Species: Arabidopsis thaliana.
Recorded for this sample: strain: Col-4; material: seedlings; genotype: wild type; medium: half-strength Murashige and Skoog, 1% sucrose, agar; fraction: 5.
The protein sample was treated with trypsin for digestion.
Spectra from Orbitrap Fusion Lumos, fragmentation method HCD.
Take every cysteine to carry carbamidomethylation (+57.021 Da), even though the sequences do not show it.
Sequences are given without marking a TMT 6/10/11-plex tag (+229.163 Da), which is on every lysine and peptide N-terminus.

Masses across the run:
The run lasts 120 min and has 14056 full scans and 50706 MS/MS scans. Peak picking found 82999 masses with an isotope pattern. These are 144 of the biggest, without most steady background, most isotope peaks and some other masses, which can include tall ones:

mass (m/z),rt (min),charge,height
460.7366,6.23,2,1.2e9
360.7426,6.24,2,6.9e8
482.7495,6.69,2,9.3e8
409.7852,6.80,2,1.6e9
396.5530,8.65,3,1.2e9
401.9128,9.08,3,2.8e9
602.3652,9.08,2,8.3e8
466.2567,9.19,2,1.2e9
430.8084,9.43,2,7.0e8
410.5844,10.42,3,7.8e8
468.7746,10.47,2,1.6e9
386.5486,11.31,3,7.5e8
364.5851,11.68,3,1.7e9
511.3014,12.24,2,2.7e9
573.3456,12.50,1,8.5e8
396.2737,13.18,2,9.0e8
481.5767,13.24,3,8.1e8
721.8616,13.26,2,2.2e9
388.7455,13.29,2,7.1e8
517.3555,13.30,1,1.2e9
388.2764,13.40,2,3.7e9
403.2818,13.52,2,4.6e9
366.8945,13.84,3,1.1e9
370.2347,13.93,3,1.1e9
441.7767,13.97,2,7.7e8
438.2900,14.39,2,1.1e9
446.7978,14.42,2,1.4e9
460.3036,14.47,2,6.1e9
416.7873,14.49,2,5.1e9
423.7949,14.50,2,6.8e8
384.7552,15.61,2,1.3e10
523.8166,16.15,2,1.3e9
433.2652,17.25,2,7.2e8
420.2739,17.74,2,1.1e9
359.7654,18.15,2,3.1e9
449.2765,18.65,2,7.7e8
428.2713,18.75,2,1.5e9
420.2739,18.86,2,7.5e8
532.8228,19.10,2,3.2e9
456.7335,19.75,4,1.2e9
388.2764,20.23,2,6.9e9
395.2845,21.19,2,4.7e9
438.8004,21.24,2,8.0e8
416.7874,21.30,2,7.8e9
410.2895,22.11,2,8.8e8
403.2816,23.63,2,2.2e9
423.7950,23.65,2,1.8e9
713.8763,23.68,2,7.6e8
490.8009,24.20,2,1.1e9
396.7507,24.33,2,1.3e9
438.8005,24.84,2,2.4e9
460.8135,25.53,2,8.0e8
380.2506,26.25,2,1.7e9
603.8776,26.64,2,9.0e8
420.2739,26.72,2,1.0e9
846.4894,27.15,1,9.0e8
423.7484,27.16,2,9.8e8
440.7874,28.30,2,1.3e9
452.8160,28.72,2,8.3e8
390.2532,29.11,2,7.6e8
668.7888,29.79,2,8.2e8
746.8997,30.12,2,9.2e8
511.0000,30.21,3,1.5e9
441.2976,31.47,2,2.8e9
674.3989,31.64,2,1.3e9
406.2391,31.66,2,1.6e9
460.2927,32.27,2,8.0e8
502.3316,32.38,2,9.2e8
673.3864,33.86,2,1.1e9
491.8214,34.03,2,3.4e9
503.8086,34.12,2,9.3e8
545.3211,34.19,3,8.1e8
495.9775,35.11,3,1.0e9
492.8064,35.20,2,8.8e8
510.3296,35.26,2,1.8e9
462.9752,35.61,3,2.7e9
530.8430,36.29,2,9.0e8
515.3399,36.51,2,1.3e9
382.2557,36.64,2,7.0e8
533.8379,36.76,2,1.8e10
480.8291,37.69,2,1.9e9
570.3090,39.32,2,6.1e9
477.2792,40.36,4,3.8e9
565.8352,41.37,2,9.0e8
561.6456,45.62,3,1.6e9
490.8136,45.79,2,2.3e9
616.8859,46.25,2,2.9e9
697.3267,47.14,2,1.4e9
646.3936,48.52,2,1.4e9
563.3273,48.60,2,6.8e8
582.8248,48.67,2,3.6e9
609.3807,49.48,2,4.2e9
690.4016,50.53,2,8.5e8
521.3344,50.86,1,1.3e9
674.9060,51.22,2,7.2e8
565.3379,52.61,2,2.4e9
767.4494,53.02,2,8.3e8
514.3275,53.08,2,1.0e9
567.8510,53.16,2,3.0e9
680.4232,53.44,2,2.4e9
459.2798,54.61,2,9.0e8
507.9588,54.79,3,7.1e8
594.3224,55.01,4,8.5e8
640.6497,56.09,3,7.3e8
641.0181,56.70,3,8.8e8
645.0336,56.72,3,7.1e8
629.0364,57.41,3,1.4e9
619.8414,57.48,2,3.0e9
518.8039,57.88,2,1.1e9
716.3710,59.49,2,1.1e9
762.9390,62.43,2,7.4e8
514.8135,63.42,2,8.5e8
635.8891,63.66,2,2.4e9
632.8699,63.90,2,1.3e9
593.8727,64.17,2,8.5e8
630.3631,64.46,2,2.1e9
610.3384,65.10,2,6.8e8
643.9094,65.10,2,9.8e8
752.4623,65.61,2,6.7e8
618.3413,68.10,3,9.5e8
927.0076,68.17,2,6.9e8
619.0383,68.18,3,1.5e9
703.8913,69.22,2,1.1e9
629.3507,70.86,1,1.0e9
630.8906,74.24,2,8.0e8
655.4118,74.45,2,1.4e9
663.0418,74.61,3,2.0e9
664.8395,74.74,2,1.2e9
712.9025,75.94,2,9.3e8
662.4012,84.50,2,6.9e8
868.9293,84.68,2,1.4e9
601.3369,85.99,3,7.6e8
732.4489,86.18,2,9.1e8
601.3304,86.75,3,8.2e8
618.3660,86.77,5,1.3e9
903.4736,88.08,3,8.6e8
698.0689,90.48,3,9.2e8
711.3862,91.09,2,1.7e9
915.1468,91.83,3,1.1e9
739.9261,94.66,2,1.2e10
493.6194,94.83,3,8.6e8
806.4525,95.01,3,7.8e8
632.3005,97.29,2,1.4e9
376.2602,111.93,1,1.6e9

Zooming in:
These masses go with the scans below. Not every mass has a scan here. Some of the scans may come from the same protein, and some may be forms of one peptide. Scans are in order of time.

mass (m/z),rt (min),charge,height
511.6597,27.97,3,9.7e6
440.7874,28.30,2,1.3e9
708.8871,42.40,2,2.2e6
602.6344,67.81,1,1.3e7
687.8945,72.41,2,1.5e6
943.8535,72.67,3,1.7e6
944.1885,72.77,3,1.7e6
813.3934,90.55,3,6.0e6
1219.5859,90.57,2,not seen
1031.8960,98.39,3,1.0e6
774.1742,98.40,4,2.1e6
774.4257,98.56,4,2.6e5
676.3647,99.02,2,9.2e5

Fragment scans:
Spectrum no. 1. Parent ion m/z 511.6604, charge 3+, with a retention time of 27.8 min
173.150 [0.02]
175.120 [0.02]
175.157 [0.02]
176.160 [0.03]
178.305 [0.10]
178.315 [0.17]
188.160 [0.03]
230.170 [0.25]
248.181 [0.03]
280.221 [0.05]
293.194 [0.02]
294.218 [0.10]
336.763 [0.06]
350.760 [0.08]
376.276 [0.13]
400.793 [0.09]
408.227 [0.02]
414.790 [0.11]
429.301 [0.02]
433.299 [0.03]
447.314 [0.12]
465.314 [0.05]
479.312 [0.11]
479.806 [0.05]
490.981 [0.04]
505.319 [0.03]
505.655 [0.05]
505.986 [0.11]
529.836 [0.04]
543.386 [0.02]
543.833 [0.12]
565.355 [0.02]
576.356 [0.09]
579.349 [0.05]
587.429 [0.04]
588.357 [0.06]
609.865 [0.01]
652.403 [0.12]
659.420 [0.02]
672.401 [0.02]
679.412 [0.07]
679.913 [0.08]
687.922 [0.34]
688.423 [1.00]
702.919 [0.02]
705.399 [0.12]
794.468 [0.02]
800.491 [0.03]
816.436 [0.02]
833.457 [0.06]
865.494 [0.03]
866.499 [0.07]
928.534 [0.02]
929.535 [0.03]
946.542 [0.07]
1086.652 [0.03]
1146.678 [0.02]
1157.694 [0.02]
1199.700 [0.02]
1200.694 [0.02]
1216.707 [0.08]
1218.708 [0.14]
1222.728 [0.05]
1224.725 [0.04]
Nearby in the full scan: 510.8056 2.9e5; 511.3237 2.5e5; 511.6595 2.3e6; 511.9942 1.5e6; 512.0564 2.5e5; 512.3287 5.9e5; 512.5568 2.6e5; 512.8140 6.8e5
First choice: KLQEEAK
ID confidence: 0.99
Lower-ranked matches: none
From: Inactive protein RESTRICTED TEV MOVEMENT 2 (RTM2, D5K211)
Fragment ions: 376.276: y1 +K, 447.314: y2 +A, 576.356: y3 +E, 705.399: y4 +E, 833.457: y5 +Q, 946.542: y6 +L, 587.429: b1 +K, 294.218: b1++, 350.760: b2++ +L, 414.790: b3++ +Q, 479.312: b4++ +E, 1086.652: b5 +E, 543.833: b5++, 1157.694: b6 +A, 579.349: b6++, 429.301: y2-H2O, 816.436: y5-NH3, 408.227: y5-H2O++, 928.534: y6-H2O, 505.655: precursor-H2O+++, 505.986: precursor-NH3+++, 230.170: cleaved tag

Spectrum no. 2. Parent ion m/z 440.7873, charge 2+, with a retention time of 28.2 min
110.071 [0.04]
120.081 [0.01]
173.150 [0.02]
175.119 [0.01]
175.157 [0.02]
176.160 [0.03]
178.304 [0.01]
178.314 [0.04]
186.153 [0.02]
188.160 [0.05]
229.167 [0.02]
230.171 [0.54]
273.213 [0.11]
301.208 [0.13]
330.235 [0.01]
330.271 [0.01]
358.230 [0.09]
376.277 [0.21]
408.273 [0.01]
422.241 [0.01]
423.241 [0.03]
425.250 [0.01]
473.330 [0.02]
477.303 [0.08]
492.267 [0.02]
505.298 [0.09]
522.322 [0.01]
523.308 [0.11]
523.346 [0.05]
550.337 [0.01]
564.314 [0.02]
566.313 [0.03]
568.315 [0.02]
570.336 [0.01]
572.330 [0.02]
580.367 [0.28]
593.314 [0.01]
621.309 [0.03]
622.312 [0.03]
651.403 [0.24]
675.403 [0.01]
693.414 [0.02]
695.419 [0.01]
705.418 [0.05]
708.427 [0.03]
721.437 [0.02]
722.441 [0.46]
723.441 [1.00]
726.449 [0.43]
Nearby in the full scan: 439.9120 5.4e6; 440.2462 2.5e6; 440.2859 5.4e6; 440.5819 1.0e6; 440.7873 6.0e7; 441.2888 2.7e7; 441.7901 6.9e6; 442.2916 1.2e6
First choice: unidentified

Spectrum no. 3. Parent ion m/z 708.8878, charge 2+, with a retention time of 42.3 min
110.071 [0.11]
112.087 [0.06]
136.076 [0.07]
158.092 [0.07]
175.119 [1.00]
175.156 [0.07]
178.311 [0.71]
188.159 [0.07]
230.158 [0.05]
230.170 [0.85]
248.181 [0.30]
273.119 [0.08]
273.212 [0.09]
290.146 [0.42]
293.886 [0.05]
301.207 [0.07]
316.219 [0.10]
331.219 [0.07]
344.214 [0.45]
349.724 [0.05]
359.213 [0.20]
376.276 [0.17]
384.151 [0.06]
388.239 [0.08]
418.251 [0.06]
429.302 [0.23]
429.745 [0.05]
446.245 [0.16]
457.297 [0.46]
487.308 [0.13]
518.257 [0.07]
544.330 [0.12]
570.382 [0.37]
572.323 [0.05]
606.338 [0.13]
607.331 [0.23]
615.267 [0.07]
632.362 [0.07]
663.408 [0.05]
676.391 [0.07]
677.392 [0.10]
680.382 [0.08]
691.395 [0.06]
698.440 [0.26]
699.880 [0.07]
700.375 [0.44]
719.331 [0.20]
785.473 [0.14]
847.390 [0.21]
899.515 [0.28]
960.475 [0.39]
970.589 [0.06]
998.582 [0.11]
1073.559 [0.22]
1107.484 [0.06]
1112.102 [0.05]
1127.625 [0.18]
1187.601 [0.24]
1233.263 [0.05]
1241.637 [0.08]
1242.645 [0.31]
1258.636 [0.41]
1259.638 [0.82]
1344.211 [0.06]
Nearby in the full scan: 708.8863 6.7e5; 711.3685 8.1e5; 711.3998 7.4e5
First choice: NILQSNVEDR
ID confidence: 0.99
Lower-ranked matches: none
From: hypothetical protein (AT9943_LOCUS17649, A0A7G2F699)
Fragment ions: 175.119: y1 +R, 290.146: y2 +D, 518.257: y4 +VE, 719.331: y6 +SN, 847.390: y7 +Q, 960.475: y8 +L, 1073.559: y9 +I, 344.214: b1 +N, 457.297: b2 +I, 570.382: b3 +L, 698.440: b4 +Q, 785.473: b5 +S, 899.515: b6 +N, 998.582: b7 +V, 1127.625: b8 +E, 1242.645: b9 +D, 158.092: y1-NH3, 273.119: y2-NH3, 615.267: y5-NH3, 316.219: a1, 429.302: a2, 970.589: a7, 699.880: precursor-H2O++, 700.375: precursor-NH3++, 112.087: immonium R-NH3, 230.170: cleaved tag

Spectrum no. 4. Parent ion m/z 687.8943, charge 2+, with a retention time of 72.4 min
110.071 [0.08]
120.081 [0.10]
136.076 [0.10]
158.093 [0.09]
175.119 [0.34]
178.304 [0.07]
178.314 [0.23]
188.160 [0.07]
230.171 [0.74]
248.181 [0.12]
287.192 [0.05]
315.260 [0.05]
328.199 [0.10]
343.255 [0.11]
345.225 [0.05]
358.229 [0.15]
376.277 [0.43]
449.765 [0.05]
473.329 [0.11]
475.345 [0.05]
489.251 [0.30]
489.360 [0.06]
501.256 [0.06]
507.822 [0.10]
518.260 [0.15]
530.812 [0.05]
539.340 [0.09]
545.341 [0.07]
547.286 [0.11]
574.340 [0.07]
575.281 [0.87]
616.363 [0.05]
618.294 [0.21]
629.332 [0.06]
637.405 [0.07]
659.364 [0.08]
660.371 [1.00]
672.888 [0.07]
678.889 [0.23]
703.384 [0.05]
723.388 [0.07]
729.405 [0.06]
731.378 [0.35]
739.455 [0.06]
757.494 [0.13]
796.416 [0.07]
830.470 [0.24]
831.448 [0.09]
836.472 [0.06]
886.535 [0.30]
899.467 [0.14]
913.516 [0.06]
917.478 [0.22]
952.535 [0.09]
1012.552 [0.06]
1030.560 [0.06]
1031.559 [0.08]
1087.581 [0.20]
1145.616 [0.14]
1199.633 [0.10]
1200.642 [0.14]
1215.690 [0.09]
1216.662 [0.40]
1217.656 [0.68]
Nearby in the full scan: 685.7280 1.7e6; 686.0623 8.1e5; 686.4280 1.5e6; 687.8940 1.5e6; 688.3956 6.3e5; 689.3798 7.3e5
First choice: GSDELVSLGLR
ID confidence: 0.99
Lower-ranked matches: none
From: hypothetical protein (AT9943_LOCUS17649, A0A7G2F699)
Fragment ions: 175.119: y1 +R, 345.225: y3 +GL, 545.341: y5 +SL, 757.494: y7 +LV, 886.535: y8 +E, 287.192: b1 +G, 489.251: b3 +SD, 618.294: b4 +E, 731.378: b5 +L, 917.478: b7 +VS, 1030.560: b8 +L, 1087.581: b9 +G, 158.093: y1-NH3, 328.199: y3-NH3, 899.467: b7-H2O, 1012.552: b8-H2O, 703.384: a5, 678.889: precursor-H2O++, 230.171: cleaved tag, 1031.559: b8 iso1

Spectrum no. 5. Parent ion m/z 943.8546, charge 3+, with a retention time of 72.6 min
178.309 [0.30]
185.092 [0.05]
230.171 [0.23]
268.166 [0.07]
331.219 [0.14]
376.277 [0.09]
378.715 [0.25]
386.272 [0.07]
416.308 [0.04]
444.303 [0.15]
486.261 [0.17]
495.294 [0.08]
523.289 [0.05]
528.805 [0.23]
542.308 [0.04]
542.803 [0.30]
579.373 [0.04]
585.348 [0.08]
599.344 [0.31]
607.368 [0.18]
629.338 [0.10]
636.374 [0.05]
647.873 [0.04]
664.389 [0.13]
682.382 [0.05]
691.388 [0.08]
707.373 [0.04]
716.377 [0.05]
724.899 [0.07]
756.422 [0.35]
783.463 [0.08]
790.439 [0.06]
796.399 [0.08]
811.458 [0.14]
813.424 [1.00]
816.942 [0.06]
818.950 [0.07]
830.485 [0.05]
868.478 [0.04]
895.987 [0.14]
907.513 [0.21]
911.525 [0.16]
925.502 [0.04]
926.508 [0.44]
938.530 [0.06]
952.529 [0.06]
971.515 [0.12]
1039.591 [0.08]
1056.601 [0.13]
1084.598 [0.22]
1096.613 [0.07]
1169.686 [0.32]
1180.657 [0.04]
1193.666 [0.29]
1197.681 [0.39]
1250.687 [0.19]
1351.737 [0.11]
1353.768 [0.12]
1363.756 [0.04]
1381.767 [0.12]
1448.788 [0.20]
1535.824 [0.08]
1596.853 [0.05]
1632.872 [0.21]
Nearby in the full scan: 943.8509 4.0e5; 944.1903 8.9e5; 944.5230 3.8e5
First choice: RPSAN[Deamidated]GTGILPSPTGPGILPSPAQGTR
ID confidence: 0.50
Lower-ranked matches: RPSAN[Deamidated]GTGLLPSPTGPGILPSPAQGTR [0.50]
These differ only by I and L, which have the same mass.
From: Flowering time control protein FPA (FPA, Q8LPQ9)
Fragment ions for the leading candidate: 629.338: y6, 716.377: y7 +S, 813.424: y8 +P, 926.508: y9 +L, 1039.591: y10 +I, 1096.613: y11 +G, 1193.666: y12 +P, 1250.687: y13 +G, 1351.737: y14 +T, 1448.788: y15 +P, 724.899: y15++, 1535.824: y16 +S, 1632.872: y17 +P, 816.942: y17++, 386.272: b1 +R, 756.422: b5, 378.715: b5++, 971.515: b8 +GTG, 486.261: b8++, 1084.598: b9 +I, 542.803: b9++, 1197.681: b10 +L, 599.344: b10++, 647.873: b11++ +P, 1381.767: b12 +S, 691.388: b12++, 790.439: b14++ +PT, 818.950: b15++ +G, 895.987: b17++ +PG, 952.529: b18++ +I, 1180.657: b10-NH3, 1363.756: b12-H2O, 682.382: b12-H2O++, 1056.601: a9, 1169.686: a10, 1353.768: a12, 185.092: int(PS), 268.166: int(PGI), 523.289: int(PTGPGI), 230.171: cleaved tag

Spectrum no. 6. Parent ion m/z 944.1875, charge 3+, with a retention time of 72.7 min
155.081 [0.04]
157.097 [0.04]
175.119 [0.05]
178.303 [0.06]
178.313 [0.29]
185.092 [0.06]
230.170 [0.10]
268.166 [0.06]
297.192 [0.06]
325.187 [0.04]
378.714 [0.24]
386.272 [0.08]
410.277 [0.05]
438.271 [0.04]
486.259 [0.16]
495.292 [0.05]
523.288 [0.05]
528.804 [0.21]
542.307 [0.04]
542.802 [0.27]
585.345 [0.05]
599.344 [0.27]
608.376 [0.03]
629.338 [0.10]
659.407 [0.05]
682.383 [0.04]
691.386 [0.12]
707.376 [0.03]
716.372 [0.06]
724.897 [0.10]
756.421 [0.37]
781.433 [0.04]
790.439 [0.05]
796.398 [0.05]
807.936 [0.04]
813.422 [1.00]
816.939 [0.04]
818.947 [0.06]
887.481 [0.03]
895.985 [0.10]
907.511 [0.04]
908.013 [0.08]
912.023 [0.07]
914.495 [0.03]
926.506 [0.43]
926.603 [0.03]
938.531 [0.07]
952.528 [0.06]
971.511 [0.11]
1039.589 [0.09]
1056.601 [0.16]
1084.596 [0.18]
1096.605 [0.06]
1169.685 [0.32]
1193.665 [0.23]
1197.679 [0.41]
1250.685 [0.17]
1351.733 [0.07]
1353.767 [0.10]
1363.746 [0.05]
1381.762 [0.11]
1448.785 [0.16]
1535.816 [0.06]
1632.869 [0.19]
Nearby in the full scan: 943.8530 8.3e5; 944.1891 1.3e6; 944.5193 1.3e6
First choice: RPSAN[Deamidated]GTGILPSPTGPGILPSPAQGTR isolated at M+1
ID confidence: 0.90
Lower-ranked matches: none
From: Flowering time control protein FPA (FPA, Q8LPQ9)
Fragment ions: 175.119: y1 +R, 629.338: y6, 716.372: y7 +S, 813.422: y8 +P, 926.506: y9 +L, 1039.589: y10 +I, 1096.605: y11 +G, 1193.665: y12 +P, 1250.685: y13 +G, 1351.733: y14 +T, 1448.785: y15 +P, 724.897: y15++, 1535.816: y16 +S, 1632.869: y17 +P, 816.939: y17++, 386.272: b1 +R, 756.421: b5, 378.714: b5++, 914.495: b7 +GT, 971.511: b8 +G, 486.259: b8++, 1084.596: b9 +I, 542.802: b9++, 1197.679: b10 +L, 599.344: b10++, 1381.762: b12 +PS, 691.386: b12++, 790.439: b14++ +PT, 818.947: b15++ +G, 895.985: b17++ +PG, 952.528: b18++ +I, 796.398: y8-NH3, 807.936: y17-H2O++, 1363.746: b12-H2O, 682.383: b12-H2O++, 781.433: b14-H2O++, 1056.601: a9, 1169.685: a10, 1353.767: a12, 155.081: int(GP), 157.097: int(PS-CO), 185.092: int(PS), 268.166: int(PGI), 325.187: int(GPGI), 523.288: int(PTGPGI), 230.170: cleaved tag

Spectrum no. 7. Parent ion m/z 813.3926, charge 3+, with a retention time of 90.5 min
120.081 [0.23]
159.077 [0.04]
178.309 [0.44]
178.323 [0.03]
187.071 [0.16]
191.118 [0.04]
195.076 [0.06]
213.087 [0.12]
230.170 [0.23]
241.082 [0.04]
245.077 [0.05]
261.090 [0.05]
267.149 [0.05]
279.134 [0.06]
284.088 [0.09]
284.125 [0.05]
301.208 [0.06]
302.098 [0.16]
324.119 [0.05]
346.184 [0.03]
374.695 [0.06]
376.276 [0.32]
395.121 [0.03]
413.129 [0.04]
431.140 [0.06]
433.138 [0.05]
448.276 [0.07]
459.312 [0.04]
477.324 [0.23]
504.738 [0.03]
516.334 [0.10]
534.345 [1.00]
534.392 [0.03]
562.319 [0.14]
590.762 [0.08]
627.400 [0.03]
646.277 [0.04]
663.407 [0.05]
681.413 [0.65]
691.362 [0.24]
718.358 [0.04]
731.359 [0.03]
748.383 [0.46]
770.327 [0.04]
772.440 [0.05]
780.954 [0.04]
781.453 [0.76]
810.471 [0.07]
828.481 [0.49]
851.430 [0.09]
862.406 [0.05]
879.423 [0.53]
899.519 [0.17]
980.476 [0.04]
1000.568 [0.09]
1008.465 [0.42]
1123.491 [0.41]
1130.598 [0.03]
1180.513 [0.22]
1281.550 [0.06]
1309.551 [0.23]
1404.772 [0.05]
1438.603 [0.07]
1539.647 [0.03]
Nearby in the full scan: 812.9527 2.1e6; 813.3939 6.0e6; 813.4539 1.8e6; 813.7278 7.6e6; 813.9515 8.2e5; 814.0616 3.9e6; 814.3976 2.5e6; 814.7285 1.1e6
First choice: AFNEGMEDGEETAFFGTK
ID confidence: 0.99
Lower-ranked matches: none
From: 1-aminocyclopropane-1-carboxylate oxidase 5 (At1g77330, Q0WPW4)
Fragment ions: 376.276: y1 +K, 477.324: y2 +T, 534.345: y3 +G, 681.413: y4 +F, 828.481: y5 +F, 899.519: y6 +A, 1000.568: y7 +T, 301.208: b1 +A, 448.276: b2 +F, 562.319: b3 +N, 691.362: b4 +E, 748.383: b5 +G, 879.423: b6 +M, 1008.465: b7 +E, 1123.491: b8 +D, 1180.513: b9 +G, 1309.551: b10 +E, 1438.603: b11 +E, 1539.647: b12 +T, 459.312: y2-H2O, 516.334: y3-H2O, 663.407: y4-H2O, 810.471: y5-H2O, 731.359: b5-NH3, 851.430: a6, 980.476: a7, 159.077: int(GT), 187.071: int(EG), 245.077: int(ED), 261.090: int(ME), 284.088: int(EDG-H2O), 302.098: int(EDG), 431.140: int(EDGE), 433.138: int(GMED), 120.081: immonium F, 230.170: cleaved tag

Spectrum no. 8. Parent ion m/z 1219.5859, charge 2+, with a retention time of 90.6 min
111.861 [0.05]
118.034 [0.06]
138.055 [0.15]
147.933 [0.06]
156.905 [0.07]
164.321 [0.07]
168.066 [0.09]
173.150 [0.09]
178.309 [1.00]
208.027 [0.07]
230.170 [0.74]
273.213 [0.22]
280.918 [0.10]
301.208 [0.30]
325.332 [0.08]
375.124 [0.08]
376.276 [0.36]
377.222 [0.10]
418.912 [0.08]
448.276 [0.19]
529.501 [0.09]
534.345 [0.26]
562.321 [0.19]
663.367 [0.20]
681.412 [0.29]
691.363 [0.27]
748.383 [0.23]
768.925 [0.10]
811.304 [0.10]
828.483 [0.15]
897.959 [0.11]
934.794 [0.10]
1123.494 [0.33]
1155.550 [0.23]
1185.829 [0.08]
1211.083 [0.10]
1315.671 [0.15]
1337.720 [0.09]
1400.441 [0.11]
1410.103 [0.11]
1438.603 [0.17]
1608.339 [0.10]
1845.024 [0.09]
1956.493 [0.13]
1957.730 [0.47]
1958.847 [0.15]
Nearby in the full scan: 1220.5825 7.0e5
Same neutral mass as scan 7, at another charge and at about the same time. The peaks in common include that scan's b4, b5, b8, b11, y1, y3, y4 and y5.
First choice: AFNEGMEDGEETAFFGTK
ID confidence: 0.99
Lower-ranked matches: none
From: 1-aminocyclopropane-1-carboxylate oxidase 5 (At1g77330, Q0WPW4)
Fragment ions: 376.276: y1 +K, 534.345: y3 +GT, 681.412: y4 +F, 828.483: y5 +F, 1315.671: y10, 301.208: b1 +A, 448.276: b2 +F, 562.321: b3 +N, 691.363: b4 +E, 748.383: b5 +G, 1123.494: b8 +MED, 1438.603: b11 +GEE, 273.213: a1, 663.367: a4, 230.170: cleaved tag

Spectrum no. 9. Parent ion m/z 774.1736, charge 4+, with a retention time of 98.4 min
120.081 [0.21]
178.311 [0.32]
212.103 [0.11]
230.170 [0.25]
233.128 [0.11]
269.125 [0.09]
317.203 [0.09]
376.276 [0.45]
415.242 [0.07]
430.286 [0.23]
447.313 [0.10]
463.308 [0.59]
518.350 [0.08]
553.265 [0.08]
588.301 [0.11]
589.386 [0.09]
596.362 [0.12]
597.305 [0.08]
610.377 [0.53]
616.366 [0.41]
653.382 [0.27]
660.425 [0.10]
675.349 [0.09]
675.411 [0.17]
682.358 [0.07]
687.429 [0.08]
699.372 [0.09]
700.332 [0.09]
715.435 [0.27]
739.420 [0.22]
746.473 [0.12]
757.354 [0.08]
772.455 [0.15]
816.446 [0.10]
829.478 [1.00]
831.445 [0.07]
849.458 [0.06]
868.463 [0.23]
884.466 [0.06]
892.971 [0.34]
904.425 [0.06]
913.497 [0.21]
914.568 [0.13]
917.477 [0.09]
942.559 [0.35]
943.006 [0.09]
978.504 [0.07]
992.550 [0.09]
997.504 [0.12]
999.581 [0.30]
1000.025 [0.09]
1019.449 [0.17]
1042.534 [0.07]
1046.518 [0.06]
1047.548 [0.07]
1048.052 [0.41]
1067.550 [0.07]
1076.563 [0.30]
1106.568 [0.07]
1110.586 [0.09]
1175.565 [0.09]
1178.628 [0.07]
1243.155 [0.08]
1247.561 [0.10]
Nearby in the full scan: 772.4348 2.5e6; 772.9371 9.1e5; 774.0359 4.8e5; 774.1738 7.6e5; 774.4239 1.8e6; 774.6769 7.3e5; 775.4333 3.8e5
First choice: SLWVGGIGPNVSKDDLEEEFSK
ID confidence: 0.99
Lower-ranked matches: none
From: Flowering time control protein FPA (FPA, Q8LPQ9)
Fragment ions: 376.276: y1 +K, 463.308: y2 +S, 610.377: y3 +F, 739.420: y4 +E, 868.463: y5 +E, 997.504: y6 +E, 1110.586: y7 +L, 849.458: y10++ +KDD, 892.971: y11++ +S, 1048.052: y14++ +PNV, 1076.563: y15++ +G, 317.203: b1 +S, 430.286: b2 +L, 616.366: b3 +W, 715.435: b4 +V, 772.455: b5 +G, 829.478: b6 +G, 942.559: b7 +I, 999.581: b8 +G, 992.550: b15++, 1067.550: y15-H2O++, 914.568: a7, 212.103: int(PN), 269.125: int(GPN), 675.349: int(SKDD), 120.081: immonium F, 230.170: cleaved tag
Likely interfering peptide: SASTPSAFQSLGEAVAAAAK [z=3] - 447.313: y2, 518.350: y3, 589.386: y4, 660.425: y5, 831.445: b7, 978.504: b8, 1106.568: b9

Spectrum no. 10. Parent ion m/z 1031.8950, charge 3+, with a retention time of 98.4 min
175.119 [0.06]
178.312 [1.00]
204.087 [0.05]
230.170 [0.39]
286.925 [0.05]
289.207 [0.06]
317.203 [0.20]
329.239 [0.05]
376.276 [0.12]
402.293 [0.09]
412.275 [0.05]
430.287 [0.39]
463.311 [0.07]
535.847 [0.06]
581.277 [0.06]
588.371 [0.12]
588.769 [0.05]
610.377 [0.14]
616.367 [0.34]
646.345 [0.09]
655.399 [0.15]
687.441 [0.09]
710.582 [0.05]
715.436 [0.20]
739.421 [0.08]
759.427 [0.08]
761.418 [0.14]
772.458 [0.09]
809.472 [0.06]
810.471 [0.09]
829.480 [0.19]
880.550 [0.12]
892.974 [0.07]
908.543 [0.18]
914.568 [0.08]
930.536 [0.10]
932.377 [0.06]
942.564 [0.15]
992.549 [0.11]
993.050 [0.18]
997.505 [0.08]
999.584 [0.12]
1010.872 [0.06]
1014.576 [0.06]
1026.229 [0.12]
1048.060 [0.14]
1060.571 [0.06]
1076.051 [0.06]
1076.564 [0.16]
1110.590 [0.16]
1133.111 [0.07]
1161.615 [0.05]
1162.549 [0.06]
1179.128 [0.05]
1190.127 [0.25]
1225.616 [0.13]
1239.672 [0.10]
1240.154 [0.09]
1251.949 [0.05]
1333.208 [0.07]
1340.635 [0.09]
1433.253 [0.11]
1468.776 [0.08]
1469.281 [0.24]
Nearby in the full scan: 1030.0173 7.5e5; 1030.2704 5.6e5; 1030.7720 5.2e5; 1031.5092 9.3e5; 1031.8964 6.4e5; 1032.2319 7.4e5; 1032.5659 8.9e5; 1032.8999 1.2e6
Same neutral mass as scan 9, in a different charge state and at about the same time. Recurring here: that scan's y2, y3, y4, y6, y7, y11++, y14++ and y15++.
First choice: SLWVGGIGPNVSKDDLEEEFSK
ID confidence: 0.99
Lower-ranked matches: none
From: Flowering time control protein FPA (FPA, Q8LPQ9)
Fragment ions: 376.276: y1 +K, 463.311: y2 +S, 610.377: y3 +F, 739.421: y4 +E, 997.505: y6 +EE, 1110.590: y7 +L, 1225.616: y8 +D, 1340.635: y9 +D, 892.974: y11++ +SK, 1048.060: y14++ +PNV, 1076.564: y15++ +G, 1133.111: y16++ +I, 1161.615: y17++ +G, 1190.127: y18++ +G, 1239.672: y19++ +V, 317.203: b1 +S, 430.287: b2 +L, 616.367: b3 +W, 715.436: b4 +V, 772.458: b5 +G, 829.480: b6 +G, 942.564: b7 +I, 999.584: b8 +G, 992.549: b15++, 412.275: b2-H2O, 289.207: a1, 402.293: a2, 588.371: a3, 687.441: a4, 914.568: a7, 1026.229: precursor-NH3+++, 230.170: cleaved tag, 993.050: b15++ iso1

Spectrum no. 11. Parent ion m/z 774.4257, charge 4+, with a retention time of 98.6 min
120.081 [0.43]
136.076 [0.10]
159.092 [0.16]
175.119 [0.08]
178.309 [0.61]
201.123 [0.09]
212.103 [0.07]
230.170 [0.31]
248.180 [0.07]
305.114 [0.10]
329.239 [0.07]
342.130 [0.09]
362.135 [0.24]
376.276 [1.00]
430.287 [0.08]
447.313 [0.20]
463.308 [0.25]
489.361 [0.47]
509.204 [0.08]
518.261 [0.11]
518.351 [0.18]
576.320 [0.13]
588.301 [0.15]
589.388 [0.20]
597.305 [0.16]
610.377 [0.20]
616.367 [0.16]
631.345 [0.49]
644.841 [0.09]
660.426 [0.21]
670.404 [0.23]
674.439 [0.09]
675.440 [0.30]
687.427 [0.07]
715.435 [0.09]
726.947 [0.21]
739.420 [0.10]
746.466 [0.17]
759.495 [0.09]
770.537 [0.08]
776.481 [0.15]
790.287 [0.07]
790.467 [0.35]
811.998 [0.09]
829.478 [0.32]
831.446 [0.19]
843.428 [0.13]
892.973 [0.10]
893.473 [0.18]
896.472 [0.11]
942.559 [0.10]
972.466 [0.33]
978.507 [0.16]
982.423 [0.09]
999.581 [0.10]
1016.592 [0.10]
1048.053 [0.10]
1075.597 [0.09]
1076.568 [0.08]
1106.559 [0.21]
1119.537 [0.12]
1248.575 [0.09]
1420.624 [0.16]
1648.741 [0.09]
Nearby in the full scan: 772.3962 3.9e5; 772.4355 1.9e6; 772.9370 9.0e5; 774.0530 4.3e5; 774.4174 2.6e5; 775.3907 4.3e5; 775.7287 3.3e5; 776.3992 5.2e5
First choice: SLWVGGIGPNVSKDDLEEEFSK isolated at M+1
ID confidence: 0.99
Lower-ranked matches: none
From: Flowering time control protein FPA (FPA, Q8LPQ9)
Fragment ions: 376.276: y1 +K, 463.308: y2 +S, 610.377: y3 +F, 739.420: y4 +E, 892.973: y11++, 1048.053: y14++ +PNV, 1076.568: y15++ +G, 430.287: b2 +SL, 616.367: b3 +W, 715.435: b4 +V, 829.478: b6 +GG, 942.559: b7 +I, 999.581: b8 +G, 120.081: immonium F, 159.092: immonium W, 230.170: cleaved tag, 893.473: y11++ iso1

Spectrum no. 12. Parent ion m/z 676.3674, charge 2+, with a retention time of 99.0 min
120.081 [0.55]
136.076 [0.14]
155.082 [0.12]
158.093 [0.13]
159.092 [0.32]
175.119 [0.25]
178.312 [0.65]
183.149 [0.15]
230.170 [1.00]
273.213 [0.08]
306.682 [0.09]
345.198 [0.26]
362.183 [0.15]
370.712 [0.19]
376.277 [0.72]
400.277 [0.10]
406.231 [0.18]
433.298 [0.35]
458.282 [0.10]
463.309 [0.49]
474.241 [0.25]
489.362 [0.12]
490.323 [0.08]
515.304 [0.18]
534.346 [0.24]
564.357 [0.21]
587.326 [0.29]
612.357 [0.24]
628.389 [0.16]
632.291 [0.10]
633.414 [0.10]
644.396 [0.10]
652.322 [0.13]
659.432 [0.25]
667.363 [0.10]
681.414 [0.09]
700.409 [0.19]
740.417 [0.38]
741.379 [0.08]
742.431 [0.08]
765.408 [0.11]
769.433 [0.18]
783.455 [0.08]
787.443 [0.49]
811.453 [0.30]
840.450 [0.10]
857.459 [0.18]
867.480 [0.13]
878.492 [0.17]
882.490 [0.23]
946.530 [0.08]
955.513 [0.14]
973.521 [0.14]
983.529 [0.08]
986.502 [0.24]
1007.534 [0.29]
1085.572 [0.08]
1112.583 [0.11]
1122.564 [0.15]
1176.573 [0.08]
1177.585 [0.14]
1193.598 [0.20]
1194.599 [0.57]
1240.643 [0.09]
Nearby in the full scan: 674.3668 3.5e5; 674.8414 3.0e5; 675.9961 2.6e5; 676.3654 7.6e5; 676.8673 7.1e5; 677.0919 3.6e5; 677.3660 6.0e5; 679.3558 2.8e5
First choice: DELLSWFGR
ID confidence: 0.99
Lower-ranked matches: none
From: hypothetical protein (AT9943_LOCUS17649, A0A7G2F699)
Fragment ions: 175.119: y1 +R, 652.322: y5, 765.408: y6 +L, 878.492: y7 +L, 1007.534: y8 +E, 345.198: b1 +D, 474.241: b2 +E, 587.326: b3 +L, 700.409: b4 +L, 787.443: b5 +S, 973.521: b6 +W, 158.093: y1-NH3, 362.183: y3-NH3, 769.433: b5-H2O, 955.513: b6-H2O, 667.363: precursor-H2O++, 120.081: immonium F, 159.092: immonium W, 230.170: cleaved tag

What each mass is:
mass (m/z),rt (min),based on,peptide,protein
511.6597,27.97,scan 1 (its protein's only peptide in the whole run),KLQEEAK,RTM2 (rests on one peptide)
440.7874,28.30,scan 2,unknown,-
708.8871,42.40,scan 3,NILQSNVEDR,hypothetical protein (A0A7G2F699)
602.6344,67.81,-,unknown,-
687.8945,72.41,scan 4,GSDELVSLGLR,hypothetical protein (A0A7G2F699)
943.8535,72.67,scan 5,RPSAN[Deamidated]GTGILPSPTGPGILPSPAQGTR (I or L uncertain),FPA
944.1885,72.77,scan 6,RPSAN[Deamidated]GTGILPSPTGPGILPSPAQGTR isolated at M+1,FPA
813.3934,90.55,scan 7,AFNEGMEDGEETAFFGTK,At1g77330
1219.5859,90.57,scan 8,AFNEGMEDGEETAFFGTK,At1g77330
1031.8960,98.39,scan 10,SLWVGGIGPNVSKDDLEEEFSK,FPA
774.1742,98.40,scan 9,SLWVGGIGPNVSKDDLEEEFSK,FPA
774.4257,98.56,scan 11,SLWVGGIGPNVSKDDLEEEFSK isolated at M+1,FPA
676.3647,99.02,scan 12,DELLSWFGR,hypothetical protein (A0A7G2F699)

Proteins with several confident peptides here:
- Scans 3, 4 and 12: 3 peptides of hypothetical protein (AT9943_LOCUS17649, A0A7G2F699). These scans cover residues 1198-1208, 3841-3850 and 4174-4182 of its 4268 residues.
- Scans 5, 6, 9, 10 and 11: 2 peptides of Flowering time control protein FPA (FPA, Q8LPQ9). These scans cover residues 96-117 and 351-377 of its 901 residues.